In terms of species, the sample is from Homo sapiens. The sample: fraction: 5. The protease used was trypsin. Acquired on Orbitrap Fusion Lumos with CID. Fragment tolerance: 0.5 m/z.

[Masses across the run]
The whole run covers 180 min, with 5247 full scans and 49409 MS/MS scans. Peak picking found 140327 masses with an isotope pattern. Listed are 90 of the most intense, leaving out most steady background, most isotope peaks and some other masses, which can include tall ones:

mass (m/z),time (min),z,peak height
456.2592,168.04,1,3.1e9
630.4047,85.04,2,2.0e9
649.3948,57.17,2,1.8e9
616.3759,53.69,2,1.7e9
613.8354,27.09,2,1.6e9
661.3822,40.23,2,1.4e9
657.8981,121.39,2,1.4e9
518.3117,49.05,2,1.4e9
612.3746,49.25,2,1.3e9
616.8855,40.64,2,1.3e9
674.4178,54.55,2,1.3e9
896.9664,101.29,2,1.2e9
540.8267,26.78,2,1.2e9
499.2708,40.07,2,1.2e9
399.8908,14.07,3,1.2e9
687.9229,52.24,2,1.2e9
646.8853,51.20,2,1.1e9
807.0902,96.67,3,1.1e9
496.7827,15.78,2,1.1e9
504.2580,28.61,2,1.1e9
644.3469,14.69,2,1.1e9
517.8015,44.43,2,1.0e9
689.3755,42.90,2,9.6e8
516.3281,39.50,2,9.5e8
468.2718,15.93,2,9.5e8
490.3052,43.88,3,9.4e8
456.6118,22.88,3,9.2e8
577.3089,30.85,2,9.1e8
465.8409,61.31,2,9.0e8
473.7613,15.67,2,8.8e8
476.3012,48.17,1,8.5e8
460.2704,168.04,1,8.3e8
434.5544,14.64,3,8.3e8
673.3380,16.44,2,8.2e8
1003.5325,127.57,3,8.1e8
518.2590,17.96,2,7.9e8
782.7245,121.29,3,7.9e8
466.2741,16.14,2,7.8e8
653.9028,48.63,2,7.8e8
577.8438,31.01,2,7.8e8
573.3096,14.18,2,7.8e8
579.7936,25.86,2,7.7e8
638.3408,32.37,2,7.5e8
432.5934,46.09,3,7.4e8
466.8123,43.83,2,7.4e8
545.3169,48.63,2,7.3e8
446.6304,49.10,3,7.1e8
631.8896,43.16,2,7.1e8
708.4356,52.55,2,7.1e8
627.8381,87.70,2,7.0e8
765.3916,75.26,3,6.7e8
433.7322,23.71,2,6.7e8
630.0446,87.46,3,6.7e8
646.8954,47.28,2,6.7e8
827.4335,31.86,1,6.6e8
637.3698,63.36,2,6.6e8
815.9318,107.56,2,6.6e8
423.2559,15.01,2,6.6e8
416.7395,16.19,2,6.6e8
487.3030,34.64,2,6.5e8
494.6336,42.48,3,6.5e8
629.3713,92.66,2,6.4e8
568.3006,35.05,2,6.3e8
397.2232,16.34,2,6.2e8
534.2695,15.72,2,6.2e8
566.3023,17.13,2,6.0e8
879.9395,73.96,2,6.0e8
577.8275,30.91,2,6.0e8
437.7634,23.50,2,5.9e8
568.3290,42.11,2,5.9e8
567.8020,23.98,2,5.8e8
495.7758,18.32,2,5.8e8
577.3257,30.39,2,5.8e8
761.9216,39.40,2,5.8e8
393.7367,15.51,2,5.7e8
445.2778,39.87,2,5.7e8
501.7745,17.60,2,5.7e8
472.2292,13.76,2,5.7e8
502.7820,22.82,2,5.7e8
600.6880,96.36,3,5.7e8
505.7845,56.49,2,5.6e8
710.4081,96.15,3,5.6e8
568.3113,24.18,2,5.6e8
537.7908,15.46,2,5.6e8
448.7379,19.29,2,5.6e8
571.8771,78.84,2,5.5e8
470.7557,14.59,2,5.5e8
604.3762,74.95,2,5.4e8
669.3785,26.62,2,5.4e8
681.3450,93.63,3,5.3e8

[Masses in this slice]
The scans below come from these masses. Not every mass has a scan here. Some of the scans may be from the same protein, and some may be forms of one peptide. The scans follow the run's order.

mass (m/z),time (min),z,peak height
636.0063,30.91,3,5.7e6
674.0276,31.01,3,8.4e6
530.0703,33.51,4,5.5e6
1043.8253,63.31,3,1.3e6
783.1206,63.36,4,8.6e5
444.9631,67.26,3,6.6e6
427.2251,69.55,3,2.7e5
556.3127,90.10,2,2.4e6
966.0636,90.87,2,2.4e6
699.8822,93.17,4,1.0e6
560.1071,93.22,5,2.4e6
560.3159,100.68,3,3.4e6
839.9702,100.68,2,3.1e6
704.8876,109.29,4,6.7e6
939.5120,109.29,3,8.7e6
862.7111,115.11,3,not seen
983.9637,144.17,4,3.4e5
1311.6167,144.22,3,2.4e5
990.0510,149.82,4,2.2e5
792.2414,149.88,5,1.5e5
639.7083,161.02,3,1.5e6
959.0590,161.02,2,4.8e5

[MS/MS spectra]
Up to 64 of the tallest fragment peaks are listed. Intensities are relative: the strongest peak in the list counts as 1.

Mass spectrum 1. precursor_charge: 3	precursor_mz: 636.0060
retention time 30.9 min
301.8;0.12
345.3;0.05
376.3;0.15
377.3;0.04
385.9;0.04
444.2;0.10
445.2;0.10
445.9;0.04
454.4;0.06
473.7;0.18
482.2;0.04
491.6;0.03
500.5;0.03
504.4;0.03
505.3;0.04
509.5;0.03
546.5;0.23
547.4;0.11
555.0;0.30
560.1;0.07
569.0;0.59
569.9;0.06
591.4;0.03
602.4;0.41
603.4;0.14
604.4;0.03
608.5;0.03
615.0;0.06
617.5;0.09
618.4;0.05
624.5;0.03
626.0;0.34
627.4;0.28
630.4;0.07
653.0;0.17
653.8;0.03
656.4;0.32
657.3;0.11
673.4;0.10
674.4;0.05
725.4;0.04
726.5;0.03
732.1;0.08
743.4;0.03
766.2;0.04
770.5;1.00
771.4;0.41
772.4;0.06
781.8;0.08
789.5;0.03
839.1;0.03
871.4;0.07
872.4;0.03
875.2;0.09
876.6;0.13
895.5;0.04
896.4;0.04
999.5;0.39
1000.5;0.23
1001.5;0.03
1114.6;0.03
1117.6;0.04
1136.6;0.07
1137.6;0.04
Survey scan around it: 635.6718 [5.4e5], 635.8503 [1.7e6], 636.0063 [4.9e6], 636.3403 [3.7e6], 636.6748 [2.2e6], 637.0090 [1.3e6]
Labelled peaks: y1+ 376.3; y2+ 505.3; y3+ 602.4; y3++ 301.8; y4+ 673.4; y5+ 770.5; y5++ 385.9; y6++ 454.4; y9++ 626.0; y11++ 732.1; b1+ 345.3; b2+ 444.2; b4+ 656.4; b5+ 743.4; b6+ 871.4; b7+ 999.5; b8+ 1136.6; b8++ 569.0; b9++ 617.5; b10++ 653.0; b5-H2O+ 725.4; y1+ M+1 377.3; y3+ M+1 603.4; b4+ M+1 657.3; y4+ M+1 674.4; y5+ M+1 771.4; b6+ M+1 872.4; b7+ M+1 1000.5; b8+ M+1 1137.6
Likeliest peptide: (tmt)-DVPDSQQHPAPEK(tmt)
How sure: 99%
From: Bromodomain-containing protein 4 (BRD4, O60885)

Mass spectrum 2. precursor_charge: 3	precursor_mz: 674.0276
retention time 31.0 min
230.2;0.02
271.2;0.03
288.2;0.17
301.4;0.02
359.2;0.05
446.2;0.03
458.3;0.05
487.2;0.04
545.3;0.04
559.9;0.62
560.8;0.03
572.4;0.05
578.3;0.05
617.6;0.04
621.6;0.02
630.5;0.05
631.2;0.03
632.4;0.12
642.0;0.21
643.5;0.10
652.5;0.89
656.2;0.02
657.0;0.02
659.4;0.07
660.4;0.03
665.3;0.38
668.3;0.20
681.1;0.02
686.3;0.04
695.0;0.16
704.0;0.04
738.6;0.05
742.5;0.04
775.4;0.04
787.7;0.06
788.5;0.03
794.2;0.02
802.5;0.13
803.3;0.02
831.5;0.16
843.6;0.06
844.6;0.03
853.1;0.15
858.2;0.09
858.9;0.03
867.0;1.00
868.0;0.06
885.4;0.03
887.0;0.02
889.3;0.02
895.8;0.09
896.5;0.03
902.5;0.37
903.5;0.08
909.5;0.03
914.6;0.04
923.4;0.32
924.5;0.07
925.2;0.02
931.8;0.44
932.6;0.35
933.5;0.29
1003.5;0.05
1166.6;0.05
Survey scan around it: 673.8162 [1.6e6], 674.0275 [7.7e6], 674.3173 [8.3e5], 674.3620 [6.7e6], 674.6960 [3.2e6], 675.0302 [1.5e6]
Labelled peaks: y2+ 288.2; y5+ 632.4; y7++ 559.9; y8++ 617.6; y12++ 831.5; b1+ 359.2; b4+ 659.4; b6+ 902.5; b7++ 630.5; b8++ 695.0; b10++ 802.5; b11++ 867.0; b12++ 923.4; y2-NH3+ 271.2; b11-H2O++ 858.2; prec-H2O+++ 668.3; b4+ M+1 660.4; b6+ M+1 903.5
Likeliest peptide: (tmt)-ESVNQDK(tmt)ESQELR
How sure: 99%
From: Zinc finger protein 318 (ZNF318, Q5VUA4)

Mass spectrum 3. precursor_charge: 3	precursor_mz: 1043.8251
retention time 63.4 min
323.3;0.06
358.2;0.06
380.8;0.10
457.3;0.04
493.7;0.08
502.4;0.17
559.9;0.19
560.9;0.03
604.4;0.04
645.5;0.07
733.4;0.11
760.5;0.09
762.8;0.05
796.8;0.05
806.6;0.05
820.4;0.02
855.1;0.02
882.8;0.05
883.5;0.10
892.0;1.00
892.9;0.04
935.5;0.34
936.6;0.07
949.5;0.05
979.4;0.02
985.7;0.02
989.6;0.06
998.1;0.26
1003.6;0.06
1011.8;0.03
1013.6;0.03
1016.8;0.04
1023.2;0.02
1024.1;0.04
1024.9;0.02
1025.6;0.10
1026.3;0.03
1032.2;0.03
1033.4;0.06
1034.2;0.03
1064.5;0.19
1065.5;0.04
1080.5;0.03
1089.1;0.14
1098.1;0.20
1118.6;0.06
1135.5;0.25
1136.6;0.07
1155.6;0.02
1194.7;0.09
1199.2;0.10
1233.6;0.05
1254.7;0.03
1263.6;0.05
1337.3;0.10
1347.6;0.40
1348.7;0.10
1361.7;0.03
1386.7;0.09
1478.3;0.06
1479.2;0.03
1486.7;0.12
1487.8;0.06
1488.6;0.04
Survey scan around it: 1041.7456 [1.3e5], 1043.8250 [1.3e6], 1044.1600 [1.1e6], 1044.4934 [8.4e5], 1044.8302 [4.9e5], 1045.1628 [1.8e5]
Labelled peaks: y3+ 645.5; y3++ 323.3; y4+ 760.5; y4++ 380.8; y6+ 1003.6; y6++ 502.4; y7+ 1118.6; y7++ 559.9; y8+ 1233.6; y9+ 1361.7; y10++ 762.8; y11++ 806.6; y13++ 892.0; y15++ 998.1; y17++ 1098.1; y18++ 1155.6; y19++ 1199.2; y20++ 1263.6; y21++ 1337.3; y22++ 1386.7; b1+ 358.2; b2+ 457.3; b3+ 604.4; b4+ 733.4; b5+ 820.4; b6+ 935.5; b7+ 1064.5; b8+ 1135.5; b10+ 1347.6; b22++ 1478.3; y17-H2O++ 1089.1; b6+ M+1 936.6; b7+ M+1 1065.5; b8+ M+1 1136.6; b10+ M+1 1348.7
Likeliest peptide: (tmt)-QVFESDEAPDGNSYQDDQDDLK(tmt)R
How sure: 99%
From: Dedicator of cytokinesis protein 7 (DOCK7, Q96N67)

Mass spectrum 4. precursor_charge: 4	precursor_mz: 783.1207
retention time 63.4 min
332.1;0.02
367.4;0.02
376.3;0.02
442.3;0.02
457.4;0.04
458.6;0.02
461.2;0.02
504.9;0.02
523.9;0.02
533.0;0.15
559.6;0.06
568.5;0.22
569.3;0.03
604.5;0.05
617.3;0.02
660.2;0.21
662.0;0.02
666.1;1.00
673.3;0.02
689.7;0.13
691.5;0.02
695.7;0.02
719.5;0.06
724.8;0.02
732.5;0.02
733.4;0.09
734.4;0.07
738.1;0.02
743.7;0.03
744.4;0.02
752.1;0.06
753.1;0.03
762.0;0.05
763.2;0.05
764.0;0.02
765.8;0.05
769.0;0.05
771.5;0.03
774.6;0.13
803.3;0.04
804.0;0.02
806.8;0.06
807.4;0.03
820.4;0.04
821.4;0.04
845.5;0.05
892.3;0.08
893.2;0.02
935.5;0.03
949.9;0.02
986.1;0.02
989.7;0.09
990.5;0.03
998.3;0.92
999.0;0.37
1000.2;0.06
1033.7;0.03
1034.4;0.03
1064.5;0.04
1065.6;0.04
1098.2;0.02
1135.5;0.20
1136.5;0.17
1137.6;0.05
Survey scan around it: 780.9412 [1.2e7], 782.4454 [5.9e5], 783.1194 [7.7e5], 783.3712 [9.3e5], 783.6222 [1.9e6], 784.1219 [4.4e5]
The same neutral mass as scan 3, in a different charge state and at about the same time. Recurring here: that scan's b2+, b3+, b4+, b5+, b6+, b7+, b8+ and y15++.
Labelled peaks: y15++ 998.3; y15+++ 666.1; y16++ 1033.7; y16+++ 689.7; b2+ 457.4; b3+ 604.5; b4+ 733.4; b5+ 820.4; b6+ 935.5; b7+ 1064.5; b7++ 533.0; b8+ 1135.5; b8++ 568.5; b8+ M+1 1136.5
Likeliest peptide: (tmt)-QVFESDEAPDGNSYQDDQDDLK(tmt)R
How sure: 99%
From: Dedicator of cytokinesis protein 7 (DOCK7, Q96N67)

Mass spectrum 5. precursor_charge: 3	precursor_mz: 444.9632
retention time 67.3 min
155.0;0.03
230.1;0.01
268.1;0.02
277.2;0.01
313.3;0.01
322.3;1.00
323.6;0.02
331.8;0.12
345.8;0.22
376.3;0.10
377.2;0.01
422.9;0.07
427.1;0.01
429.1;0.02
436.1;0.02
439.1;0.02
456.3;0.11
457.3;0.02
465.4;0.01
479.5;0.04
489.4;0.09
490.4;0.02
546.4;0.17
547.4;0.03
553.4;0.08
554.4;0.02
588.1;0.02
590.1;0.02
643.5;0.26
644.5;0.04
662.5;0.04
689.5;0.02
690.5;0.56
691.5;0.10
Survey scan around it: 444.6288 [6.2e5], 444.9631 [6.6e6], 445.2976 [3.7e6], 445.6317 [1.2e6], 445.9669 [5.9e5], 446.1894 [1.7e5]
Labelled peaks: y1+ 376.3; y2+ 489.4; y3+ 546.4; y4+ 643.5; y4++ 322.3; b2+ 456.3; b3+ 553.4; b4+ 690.5; b4++ 345.8; b6++ 422.9; b7++ 479.5; y1+ M+1 377.2; b2+ M+1 457.3; y2+ M+1 490.4; y3+ M+1 547.4; b3+ M+1 554.4; y4+ M+1 644.5; b4+ M+1 691.5
Likeliest peptide: (tmt)-LLPHPGLK(tmt)
How sure: 99%
From: Atlastin-2 (ATL2, Q8NHH9) (or a close relative)

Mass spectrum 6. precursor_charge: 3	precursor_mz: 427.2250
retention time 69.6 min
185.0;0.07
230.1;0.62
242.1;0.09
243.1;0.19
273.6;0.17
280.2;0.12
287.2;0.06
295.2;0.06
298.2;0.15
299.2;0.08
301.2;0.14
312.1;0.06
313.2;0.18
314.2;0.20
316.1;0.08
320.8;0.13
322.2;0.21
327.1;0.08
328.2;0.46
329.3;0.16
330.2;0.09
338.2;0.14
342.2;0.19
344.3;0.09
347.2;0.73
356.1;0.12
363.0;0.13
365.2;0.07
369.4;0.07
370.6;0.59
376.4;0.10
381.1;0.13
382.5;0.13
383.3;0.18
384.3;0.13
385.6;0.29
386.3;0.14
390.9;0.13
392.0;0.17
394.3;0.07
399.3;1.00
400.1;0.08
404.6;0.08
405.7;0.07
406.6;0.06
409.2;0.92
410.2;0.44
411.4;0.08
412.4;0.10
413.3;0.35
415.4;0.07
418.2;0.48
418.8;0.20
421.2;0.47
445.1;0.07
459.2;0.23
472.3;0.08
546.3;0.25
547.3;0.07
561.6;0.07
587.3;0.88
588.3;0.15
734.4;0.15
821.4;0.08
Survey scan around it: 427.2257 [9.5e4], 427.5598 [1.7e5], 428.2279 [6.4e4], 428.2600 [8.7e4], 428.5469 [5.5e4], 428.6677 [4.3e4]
Labelled peaks: y2+ 322.2; y3+ 459.2; y3++ 230.1; y4+ 546.3; y4++ 273.6; y5++ 347.2; y6++ 404.6; b2+ 472.3; b3+ 587.3; b4+ 734.4; b5+ 821.4; prec-H2O+++ 421.2; y4+ M+1 547.3; b3+ M+1 588.3
Likeliest peptide: (tmt)-ELDFSHFR
How sure: 95%
From: Toll-like receptor 2 (TLR2, O60603)

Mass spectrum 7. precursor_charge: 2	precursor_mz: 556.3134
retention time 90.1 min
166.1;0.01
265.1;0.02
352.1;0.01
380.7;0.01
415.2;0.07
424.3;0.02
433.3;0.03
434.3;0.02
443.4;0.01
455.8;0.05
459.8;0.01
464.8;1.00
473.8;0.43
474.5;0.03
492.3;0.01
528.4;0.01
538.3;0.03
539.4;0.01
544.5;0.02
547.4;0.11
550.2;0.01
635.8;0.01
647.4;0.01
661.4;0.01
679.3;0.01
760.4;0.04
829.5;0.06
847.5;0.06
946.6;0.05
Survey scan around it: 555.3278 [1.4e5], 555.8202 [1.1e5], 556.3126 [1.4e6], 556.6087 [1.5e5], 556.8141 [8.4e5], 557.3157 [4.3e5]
Labelled peaks: y1+ 166.1; y4+ 464.8; b6+ 760.4; b7+ 847.5; b8+ 946.6; b7-H2O+ 829.5; prec-H2O++ 547.4
Likeliest peptide: (tmt)-TGTGTLSVF
How sure: 99%
From: Thymidylate synthase (TYMS, P04818)

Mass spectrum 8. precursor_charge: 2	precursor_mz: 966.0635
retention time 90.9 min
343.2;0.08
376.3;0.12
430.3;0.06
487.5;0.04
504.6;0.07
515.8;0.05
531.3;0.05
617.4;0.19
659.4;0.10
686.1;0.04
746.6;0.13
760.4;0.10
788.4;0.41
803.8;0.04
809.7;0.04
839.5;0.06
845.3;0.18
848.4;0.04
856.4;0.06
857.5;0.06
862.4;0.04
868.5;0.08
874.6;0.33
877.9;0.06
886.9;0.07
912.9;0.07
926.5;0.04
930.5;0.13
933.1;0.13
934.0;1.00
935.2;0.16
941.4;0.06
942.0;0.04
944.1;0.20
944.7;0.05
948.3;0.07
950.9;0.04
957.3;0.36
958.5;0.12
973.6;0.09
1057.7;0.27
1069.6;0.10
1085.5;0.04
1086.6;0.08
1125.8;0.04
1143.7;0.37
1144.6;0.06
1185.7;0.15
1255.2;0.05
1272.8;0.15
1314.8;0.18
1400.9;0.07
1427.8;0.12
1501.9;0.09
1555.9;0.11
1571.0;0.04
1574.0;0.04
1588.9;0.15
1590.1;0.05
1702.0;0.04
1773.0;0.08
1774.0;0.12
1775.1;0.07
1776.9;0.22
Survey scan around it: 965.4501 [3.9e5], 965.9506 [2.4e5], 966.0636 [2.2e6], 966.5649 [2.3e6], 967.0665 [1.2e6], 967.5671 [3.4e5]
Labelled peaks: y1+ 376.3; y3+ 617.4; y4+ 746.6; y5+ 874.6; y6+ 973.6; y7+ 1086.6; y8+ 1143.7; y9+ 1272.8; y10+ 1400.9; y11+ 1501.9; y12+ 1588.9; b1+ 343.2; b2+ 430.3; b3+ 531.3; b4+ 659.4; b5+ 788.4; b6+ 845.3; b8+ 1057.7; b9+ 1185.7; b10+ 1314.8; b11+ 1427.8; b12+ 1555.9; y5-H2O+ 856.4; y5-NH3+ 857.5; y7-NH3+ 1069.6; y8-H2O+ 1125.8; y12-H2O+ 1571.0; a5+ 760.4; a7+ 930.5; prec-H2O++ 957.3; y8+ M+1 1144.6
Likeliest peptide: (tmt)-LSTQEGLVQELQK(tmt)
How sure: 99%
From: Kinesin-like protein KIFC1 (KIFC1, Q9BW19)

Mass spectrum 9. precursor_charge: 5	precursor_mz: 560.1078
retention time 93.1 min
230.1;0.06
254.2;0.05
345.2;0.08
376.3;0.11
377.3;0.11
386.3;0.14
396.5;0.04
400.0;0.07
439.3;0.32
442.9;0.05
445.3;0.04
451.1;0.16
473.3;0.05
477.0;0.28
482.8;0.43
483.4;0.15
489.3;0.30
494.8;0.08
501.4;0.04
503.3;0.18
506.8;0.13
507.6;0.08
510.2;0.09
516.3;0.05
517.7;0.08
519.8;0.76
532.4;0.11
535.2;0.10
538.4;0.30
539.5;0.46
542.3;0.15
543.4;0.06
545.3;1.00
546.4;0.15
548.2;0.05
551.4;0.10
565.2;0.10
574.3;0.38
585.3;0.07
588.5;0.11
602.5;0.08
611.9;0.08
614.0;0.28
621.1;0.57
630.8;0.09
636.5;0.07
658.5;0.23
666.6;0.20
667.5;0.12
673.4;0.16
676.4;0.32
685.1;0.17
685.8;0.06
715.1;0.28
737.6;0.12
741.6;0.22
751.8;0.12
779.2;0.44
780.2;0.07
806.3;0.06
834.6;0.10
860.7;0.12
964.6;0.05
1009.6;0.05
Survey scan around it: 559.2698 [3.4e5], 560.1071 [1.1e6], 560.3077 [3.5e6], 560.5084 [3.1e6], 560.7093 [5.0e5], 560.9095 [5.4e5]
Labelled peaks: y4+ 538.4; y5+ 666.6; y8+ 964.6; y8++ 482.8; y9++ 539.5; y10++ 621.1; y11++ 685.1; y12++ 741.6; y12+++ 494.8; y13++ 806.3; y14++ 834.6; y15+++ 602.5; y19+++ 751.8; b1+ 345.2; b3+ 545.3; b5++ 400.0; b10++ 658.5; b11++ 715.1; b12++ 779.2; b12+++ 519.8; b13++ 860.7; b13+++ 574.3; b15+++ 630.8; b16++ 1009.6; b3+ M+1 546.4
Likeliest peptide: (tmt)-DAEPRPPHGELQYLGQIQHILR
How sure: 99%
From: Thymidylate synthase (TYMS, P04818)

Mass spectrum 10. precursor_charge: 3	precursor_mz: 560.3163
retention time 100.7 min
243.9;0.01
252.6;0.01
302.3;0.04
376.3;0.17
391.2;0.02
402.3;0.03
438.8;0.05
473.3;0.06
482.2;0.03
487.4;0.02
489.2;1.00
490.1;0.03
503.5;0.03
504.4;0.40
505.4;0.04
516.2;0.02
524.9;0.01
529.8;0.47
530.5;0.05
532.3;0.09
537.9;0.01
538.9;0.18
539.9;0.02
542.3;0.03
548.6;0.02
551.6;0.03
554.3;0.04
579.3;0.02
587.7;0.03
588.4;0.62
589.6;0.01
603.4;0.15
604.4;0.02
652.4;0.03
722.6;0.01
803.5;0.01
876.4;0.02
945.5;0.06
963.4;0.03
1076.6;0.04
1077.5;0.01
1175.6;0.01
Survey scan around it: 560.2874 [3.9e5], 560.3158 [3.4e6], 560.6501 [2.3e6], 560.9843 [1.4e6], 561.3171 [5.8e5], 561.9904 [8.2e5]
Labelled peaks: y1+ 376.3; y2+ 504.4; y3+ 603.4; y3++ 302.3; y5+ 803.5; y5++ 402.3; b3+ 532.3; b6+ 876.4; b6++ 438.8; b7+ 963.4; b7++ 482.2; b8+ 1076.6; b8++ 538.9; b9+ 1175.6; b9++ 588.4; b10++ 652.4; b7-H2O+ 945.5; b7-H2O++ 473.3; b8-H2O++ 529.8; b9-H2O++ 579.3; prec-H2O+++ 554.3; y2+ M+1 505.4; y3+ M+1 604.4; b8+ M+1 1077.5
Likeliest peptide: (tmt)-NMGSWASLVQK(tmt)
How sure: 99%
From: Bromodomain-containing protein 4 (BRD4, O60885)

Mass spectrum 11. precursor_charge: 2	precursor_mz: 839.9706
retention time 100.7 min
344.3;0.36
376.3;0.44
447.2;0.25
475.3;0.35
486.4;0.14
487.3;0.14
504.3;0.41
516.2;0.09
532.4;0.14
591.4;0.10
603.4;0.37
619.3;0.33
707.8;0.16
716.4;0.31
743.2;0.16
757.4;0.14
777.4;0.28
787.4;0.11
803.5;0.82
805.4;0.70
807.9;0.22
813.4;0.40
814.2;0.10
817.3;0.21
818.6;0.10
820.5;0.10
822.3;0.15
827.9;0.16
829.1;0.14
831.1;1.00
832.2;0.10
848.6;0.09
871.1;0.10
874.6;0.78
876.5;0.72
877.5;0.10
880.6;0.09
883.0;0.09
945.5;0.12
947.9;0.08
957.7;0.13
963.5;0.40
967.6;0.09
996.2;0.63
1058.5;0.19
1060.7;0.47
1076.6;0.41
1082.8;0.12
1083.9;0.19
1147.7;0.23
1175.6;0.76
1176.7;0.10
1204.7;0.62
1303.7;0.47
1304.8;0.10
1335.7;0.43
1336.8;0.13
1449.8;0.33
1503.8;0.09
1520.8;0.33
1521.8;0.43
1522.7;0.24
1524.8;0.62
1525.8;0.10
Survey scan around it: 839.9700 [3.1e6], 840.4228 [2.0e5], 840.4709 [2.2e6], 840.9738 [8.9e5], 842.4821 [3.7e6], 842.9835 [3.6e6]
Same neutral mass as scan 10, in a different charge state and at about the same time. Shared peaks include scan 10's b3+, b6+, b7+, b8+, b9+, y1+, y3+ and y5+.
Labelled peaks: y1+ 376.3; y3+ 603.4; y4+ 716.4; y5+ 803.5; y6+ 874.6; y7+ 1060.7; y8+ 1147.7; y9+ 1204.7; y10+ 1335.7; b1+ 344.3; b2+ 475.3; b3+ 532.4; b4+ 619.3; b5+ 805.4; b6+ 876.5; b7+ 963.5; b8+ 1076.6; b9+ 1175.6; b10+ 1303.7; y2-H2O+ 486.4; b5-H2O+ 787.4; b7-H2O+ 945.5; b8-H2O+ 1058.5; a2+ 447.2; a5+ 777.4; a3+ or y2+ 504.3; prec-H2O++ 831.1; b6+ M+1 877.5; b9+ M+1 1176.7; b10+ M+1 1304.8; y10+ M+1 1336.8
Likeliest peptide: (tmt)-NMGSWASLVQK(tmt)
How sure: 99%
From: Bromodomain-containing protein 4 (BRD4, O60885)

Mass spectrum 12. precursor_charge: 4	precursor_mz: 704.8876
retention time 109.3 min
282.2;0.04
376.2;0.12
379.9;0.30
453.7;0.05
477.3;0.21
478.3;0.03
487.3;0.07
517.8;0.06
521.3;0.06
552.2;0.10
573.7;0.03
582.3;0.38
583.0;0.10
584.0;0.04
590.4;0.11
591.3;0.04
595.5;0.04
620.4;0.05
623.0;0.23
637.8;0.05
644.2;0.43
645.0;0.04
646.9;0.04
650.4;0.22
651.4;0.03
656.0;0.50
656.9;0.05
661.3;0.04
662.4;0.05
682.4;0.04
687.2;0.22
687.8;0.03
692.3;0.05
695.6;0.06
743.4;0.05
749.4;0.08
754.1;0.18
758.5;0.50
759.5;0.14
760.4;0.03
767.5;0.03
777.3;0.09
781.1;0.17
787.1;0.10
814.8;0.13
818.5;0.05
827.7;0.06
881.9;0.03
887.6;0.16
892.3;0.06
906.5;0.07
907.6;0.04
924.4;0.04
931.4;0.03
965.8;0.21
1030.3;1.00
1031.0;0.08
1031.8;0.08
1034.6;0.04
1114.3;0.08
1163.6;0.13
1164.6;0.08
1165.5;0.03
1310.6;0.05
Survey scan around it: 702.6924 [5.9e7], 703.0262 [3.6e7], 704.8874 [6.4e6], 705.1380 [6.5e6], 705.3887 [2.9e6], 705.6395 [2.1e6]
Labelled peaks: y1+ 376.2; y2+ 477.3; y3+ 590.4; y5+ 758.5; y5++ 379.9; y6+ 887.6; y7++ 623.0; y9++ 754.1; y10++ 827.7; y10+++ 552.2; b4+ 662.4; b5+ 777.3; b6+ 906.5; b7+ 1034.6; b8+ 1163.6; b8++ 582.3; b9+ 1310.6; b9++ 656.0; b11++ 787.1; b12++ 965.8; b13++ 1030.3; b15++ 1114.3; y10-H2O++ 818.5; b9-H2O++ 646.9; a3+ 521.3; a5+ 749.4; y2+ M+1 478.3; y3+ M+1 591.3; y5+ M+1 759.5; b6+ M+1 907.6; b8+ M+1 1164.6
Likeliest peptide: (tmt)-FGDLDEQEFVYK(tmt)EPAITK(tmt)
How sure: 99%
From: Dedicator of cytokinesis protein 7 (DOCK7, Q96N67) (or a close relative)

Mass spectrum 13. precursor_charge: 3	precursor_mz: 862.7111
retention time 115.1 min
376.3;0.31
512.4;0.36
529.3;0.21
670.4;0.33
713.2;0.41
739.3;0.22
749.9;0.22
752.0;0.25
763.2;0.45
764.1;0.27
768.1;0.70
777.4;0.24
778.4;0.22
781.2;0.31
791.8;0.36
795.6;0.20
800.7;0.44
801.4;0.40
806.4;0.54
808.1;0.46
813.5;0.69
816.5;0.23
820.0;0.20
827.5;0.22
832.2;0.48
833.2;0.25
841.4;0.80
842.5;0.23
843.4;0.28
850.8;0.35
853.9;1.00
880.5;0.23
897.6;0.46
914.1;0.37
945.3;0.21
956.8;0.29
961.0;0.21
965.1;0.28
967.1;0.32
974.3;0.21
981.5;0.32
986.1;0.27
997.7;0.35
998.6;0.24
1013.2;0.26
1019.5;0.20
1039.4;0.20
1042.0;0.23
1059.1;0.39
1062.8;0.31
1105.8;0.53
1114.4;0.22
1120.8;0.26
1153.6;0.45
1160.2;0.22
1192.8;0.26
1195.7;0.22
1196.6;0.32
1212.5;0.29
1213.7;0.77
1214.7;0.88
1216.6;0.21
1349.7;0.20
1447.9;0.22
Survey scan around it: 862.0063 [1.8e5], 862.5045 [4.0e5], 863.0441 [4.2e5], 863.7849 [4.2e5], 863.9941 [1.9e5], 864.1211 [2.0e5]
Labelled peaks: no assignments
Likeliest peptide: no reliable match

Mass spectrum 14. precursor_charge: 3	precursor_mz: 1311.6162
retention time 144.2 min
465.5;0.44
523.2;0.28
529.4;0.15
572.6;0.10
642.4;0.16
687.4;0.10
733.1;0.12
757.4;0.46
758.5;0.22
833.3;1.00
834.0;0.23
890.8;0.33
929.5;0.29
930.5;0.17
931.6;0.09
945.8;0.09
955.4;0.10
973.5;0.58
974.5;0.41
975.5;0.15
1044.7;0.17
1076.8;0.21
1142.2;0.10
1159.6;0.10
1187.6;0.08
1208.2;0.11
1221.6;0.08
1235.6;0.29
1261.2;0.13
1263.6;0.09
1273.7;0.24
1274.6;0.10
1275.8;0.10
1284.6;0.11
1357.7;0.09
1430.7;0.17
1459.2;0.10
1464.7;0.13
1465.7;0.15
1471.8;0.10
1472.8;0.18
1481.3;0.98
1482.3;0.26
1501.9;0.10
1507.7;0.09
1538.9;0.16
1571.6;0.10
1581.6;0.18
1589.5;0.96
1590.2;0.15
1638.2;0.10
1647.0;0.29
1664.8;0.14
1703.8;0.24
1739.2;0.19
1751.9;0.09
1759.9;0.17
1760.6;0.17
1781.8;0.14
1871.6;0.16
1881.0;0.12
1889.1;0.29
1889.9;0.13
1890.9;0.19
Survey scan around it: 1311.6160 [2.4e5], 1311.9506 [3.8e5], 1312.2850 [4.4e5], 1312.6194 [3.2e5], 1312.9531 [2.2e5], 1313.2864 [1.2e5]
Labelled peaks: y6+ 929.5; y6++ 465.5; y7+ 1044.7; y8+ 1159.6; y9+ 1273.7; y12+ 1664.8; y12++ 833.3; y13++ 890.8; y16++ 1076.8; y17++ 1142.2; y18++ 1235.6; b2+ 529.4; b3+ 642.4; b4+ 757.4; b6+ 973.5; b8+ 1221.6; b10+ 1464.7; b10++ 733.1; b12+ 1781.8; y14-H2O+ 1890.9; y22-H2O++ 1471.8; y14++ or b6-H2O+ 955.4; b4+ M+1 758.5; y6+ M+1 930.5; b6+ M+1 974.5; y9+ M+1 1274.6
Likeliest peptide: (tmt)-WILDTDTFNEWMNEEDYEVNDDK(tmt)NPVSR
How sure: 99%
From: SWI/SNF complex subunit SMARCC2 (SMARCC2, Q8TAQ2)

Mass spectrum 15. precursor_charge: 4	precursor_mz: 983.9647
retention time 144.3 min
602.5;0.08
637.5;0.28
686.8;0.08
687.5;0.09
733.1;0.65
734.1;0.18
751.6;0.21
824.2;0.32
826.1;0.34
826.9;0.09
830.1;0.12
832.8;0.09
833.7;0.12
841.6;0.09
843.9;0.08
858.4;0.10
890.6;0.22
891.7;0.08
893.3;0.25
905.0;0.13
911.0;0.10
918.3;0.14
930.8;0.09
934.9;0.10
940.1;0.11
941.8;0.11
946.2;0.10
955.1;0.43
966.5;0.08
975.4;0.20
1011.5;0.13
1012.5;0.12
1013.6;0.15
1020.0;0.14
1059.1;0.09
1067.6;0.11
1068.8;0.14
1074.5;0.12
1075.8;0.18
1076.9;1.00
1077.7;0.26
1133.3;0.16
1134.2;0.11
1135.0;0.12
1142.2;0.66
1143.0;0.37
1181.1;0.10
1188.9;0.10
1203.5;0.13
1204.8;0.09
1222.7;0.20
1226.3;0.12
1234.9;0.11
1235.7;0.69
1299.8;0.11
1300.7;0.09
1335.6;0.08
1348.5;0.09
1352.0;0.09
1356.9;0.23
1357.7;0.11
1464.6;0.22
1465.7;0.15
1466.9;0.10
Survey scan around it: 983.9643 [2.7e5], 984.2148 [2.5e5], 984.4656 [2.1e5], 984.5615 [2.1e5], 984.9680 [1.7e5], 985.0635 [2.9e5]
Same neutral mass as scan 14, in a different charge state and at about the same time. Shared peaks include that scan's b10+, b10++, y13++, y16++ and y17++.
Labelled peaks: y10++ 686.8; y13++ 890.6; y14++ 955.1; y16++ 1076.9; y17++ 1142.2; y18++ 1234.9; y18+++ 824.2; y19++ 1299.8; y20++ 1356.9; y20+++ 905.0; b5+ 858.4; b7+ 1074.5; b9+ 1335.6; b10+ 1464.6; b10++ 733.1; b11++ 826.1; b16++ 1135.0; b8-H2O+ 1203.5; b10+ M+1 1465.7
Likeliest peptide: (tmt)-WILDTDTFNEWMNEEDYEVNDDK(tmt)NPVSR
How sure: 99%
From: SWI/SNF complex subunit SMARCC2 (SMARCC2, Q8TAQ2)

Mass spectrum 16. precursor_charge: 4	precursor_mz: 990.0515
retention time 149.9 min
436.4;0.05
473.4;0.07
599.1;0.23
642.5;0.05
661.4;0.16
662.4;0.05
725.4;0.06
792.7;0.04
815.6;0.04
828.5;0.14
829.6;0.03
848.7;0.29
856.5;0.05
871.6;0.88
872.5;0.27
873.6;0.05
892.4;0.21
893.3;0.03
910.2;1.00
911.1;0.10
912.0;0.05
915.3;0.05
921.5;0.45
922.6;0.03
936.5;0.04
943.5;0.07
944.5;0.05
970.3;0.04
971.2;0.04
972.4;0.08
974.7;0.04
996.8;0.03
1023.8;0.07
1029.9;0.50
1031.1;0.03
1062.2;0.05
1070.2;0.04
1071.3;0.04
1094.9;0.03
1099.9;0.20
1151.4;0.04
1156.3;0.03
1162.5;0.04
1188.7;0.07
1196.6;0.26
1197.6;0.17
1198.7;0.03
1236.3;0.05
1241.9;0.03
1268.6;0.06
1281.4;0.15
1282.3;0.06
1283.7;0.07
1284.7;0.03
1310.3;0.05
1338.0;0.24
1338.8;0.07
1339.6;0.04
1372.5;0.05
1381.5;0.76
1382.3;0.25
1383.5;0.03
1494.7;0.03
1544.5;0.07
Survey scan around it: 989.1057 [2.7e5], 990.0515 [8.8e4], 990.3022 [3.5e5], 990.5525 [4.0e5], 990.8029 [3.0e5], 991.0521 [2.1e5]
Labelled peaks: y4+ 661.4; y6+ 871.6; y9+ 1196.6; y9++ 599.1; y10+ 1283.7; y10++ 642.5; y18++ 1070.2; b6+ 936.5; b12++ 910.2; b19++ 1281.4; b20++ 1338.0; b21++ 1381.5; y4+ M+1 662.4; y6+ M+1 872.5; y9+ M+1 1197.6; y10+ M+1 1284.7
Likeliest peptide: (tmt)-TGQFC(cam)LPVSLEK(tmt)PPQAYSVLSPEVPLPGMK(tmt)
How sure: 90%
From: Dedicator of cytokinesis protein 7 (DOCK7, Q96N67)

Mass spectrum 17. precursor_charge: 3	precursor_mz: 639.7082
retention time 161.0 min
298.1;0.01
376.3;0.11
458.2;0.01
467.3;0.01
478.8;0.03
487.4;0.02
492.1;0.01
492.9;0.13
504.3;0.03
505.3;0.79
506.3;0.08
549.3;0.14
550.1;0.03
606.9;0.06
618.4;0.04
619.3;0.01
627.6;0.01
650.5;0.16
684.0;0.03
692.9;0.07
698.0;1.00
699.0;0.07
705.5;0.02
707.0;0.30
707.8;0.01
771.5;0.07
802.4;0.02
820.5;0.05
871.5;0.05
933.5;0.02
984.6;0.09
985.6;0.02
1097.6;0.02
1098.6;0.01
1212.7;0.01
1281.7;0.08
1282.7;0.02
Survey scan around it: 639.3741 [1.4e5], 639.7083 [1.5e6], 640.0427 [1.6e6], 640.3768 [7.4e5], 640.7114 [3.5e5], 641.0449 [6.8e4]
Labelled peaks: y1+ 376.3; y2+ 505.3; y3+ 618.4; y4+ 705.5; y5+ 820.5; b5+ 871.5; b6+ 984.6; b6++ 492.9; b7+ 1097.6; b7++ 549.3; b8+ 1212.7; b8++ 606.9; b9++ 650.5; b10++ 707.0; b11++ 771.5; b9-H2O+ 1281.7; b10-H2O++ 698.0; y2+ M+1 506.3; y3+ M+1 619.3; b6+ M+1 985.6; b7+ M+1 1098.6
Likeliest peptide: (tmt)-WIIDNIIDSIEK(tmt)
How sure: 99%
From: Toll-like receptor 2 (TLR2, O60603)

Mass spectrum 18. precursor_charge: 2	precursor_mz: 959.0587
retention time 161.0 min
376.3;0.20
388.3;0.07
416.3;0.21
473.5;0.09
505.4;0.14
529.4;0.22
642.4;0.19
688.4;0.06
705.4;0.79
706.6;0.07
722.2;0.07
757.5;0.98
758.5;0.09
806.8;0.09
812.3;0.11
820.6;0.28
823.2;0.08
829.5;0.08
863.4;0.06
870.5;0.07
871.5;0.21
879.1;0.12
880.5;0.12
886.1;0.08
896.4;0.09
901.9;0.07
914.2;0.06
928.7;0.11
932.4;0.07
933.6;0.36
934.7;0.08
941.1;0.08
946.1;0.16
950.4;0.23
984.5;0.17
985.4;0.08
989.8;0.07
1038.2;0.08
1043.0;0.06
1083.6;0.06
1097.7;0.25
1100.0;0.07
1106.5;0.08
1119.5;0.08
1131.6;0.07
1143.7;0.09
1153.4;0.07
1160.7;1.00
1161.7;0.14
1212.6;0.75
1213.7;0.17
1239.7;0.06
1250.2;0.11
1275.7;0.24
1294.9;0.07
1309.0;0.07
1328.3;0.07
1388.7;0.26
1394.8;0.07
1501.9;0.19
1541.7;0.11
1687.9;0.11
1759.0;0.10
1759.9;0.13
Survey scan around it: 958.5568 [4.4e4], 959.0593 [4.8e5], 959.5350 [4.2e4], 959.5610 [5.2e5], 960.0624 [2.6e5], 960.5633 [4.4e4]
The same neutral mass as scan 17, in a different charge state and at about the same time. Recurring here: scan 17's b5+, b6+, b7+, b8+, y1+, y2+, y4+ and y5+.
Labelled peaks: y1+ 376.3; y2+ 505.4; y4+ 705.4; y5+ 820.6; y6+ 933.6; y8+ 1160.7; y9+ 1275.7; y10+ 1388.7; y11+ 1501.9; b1+ 416.3; b2+ 529.4; b3+ 642.4; b4+ 757.5; b5+ 871.5; b6+ 984.5; b7+ 1097.7; b8+ 1212.6; y4-NH3+ 688.4; y8-NH3+ 1143.7; b10-H2O+ 1394.8; a1+ 388.3; prec-H2O++ 950.4; y4+ M+1 706.6; b4+ M+1 758.5; y6+ M+1 934.7; b6+ M+1 985.4; y8+ M+1 1161.7; b8+ M+1 1213.7
Likeliest peptide: (tmt)-WIIDNIIDSIEK(tmt)
How sure: 99%
From: Toll-like receptor 2 (TLR2, O60603)

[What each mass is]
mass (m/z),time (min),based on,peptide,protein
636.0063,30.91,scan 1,(tmt)-DVPDSQQHPAPEK(tmt),BRD4
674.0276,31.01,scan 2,(tmt)-ESVNQDK(tmt)ESQELR,ZNF318
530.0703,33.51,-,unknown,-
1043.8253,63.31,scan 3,(tmt)-QVFESDEAPDGNSYQDDQDDLK(tmt)R,DOCK7
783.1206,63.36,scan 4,(tmt)-QVFESDEAPDGNSYQDDQDDLK(tmt)R,DOCK7
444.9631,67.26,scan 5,(tmt)-LLPHPGLK(tmt),ATL2 (or a close relative)
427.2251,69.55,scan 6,(tmt)-ELDFSHFR,TLR2
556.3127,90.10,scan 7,(tmt)-TGTGTLSVF,TYMS
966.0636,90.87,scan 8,(tmt)-LSTQEGLVQELQK(tmt),KIFC1
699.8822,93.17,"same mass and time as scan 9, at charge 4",(tmt)-DAEPRPPHGELQYLGQIQHILR,TYMS
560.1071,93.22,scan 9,(tmt)-DAEPRPPHGELQYLGQIQHILR,TYMS
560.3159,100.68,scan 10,(tmt)-NMGSWASLVQK(tmt),BRD4
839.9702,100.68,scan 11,(tmt)-NMGSWASLVQK(tmt),BRD4
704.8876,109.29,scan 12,(tmt)-FGDLDEQEFVYK(tmt)EPAITK(tmt),DOCK7 (or a close relative)
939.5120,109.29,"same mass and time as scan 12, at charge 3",(tmt)-FGDLDEQEFVYK(tmt)EPAITK(tmt),DOCK7 (or a close relative)
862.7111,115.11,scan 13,unknown,-
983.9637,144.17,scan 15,(tmt)-WILDTDTFNEWMNEEDYEVNDDK(tmt)NPVSR,SMARCC2
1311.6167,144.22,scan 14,(tmt)-WILDTDTFNEWMNEEDYEVNDDK(tmt)NPVSR,SMARCC2
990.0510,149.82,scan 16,(tmt)-TGQFC(cam)LPVSLEK(tmt)PPQAYSVLSPEVPLPGMK(tmt),DOCK7
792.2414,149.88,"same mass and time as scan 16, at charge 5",(tmt)-TGQFC(cam)LPVSLEK(tmt)PPQAYSVLSPEVPLPGMK(tmt),DOCK7
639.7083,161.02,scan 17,(tmt)-WIIDNIIDSIEK(tmt),TLR2
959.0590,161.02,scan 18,(tmt)-WIIDNIIDSIEK(tmt),TLR2

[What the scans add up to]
- Scans 1, 10 and 11: 2 peptides of Bromodomain-containing protein 4 (BRD4, O60885). These scans cover residues 334-346 and 1198-1208 of its 1362 residues.
- Scans 3, 4, 12 and 16: 3 peptides of Dedicator of cytokinesis protein 7 (DOCK7, Q96N67). These scans cover residues 156-178, 682-711 and 1852-1869 of its 2140 residues. 1 of the peptides could also come from a close relative.
- Scans 6, 17 and 18: 2 peptides of Toll-like receptor 2 (TLR2, O60603). These scans cover residues 684-695 and 716-723 of its 784 residues.
- Scans 7 and 9: 2 peptides of Thymidylate synthase (TYMS, P04818). These scans cover residues 21-42 and 51-59 of its 313 residues.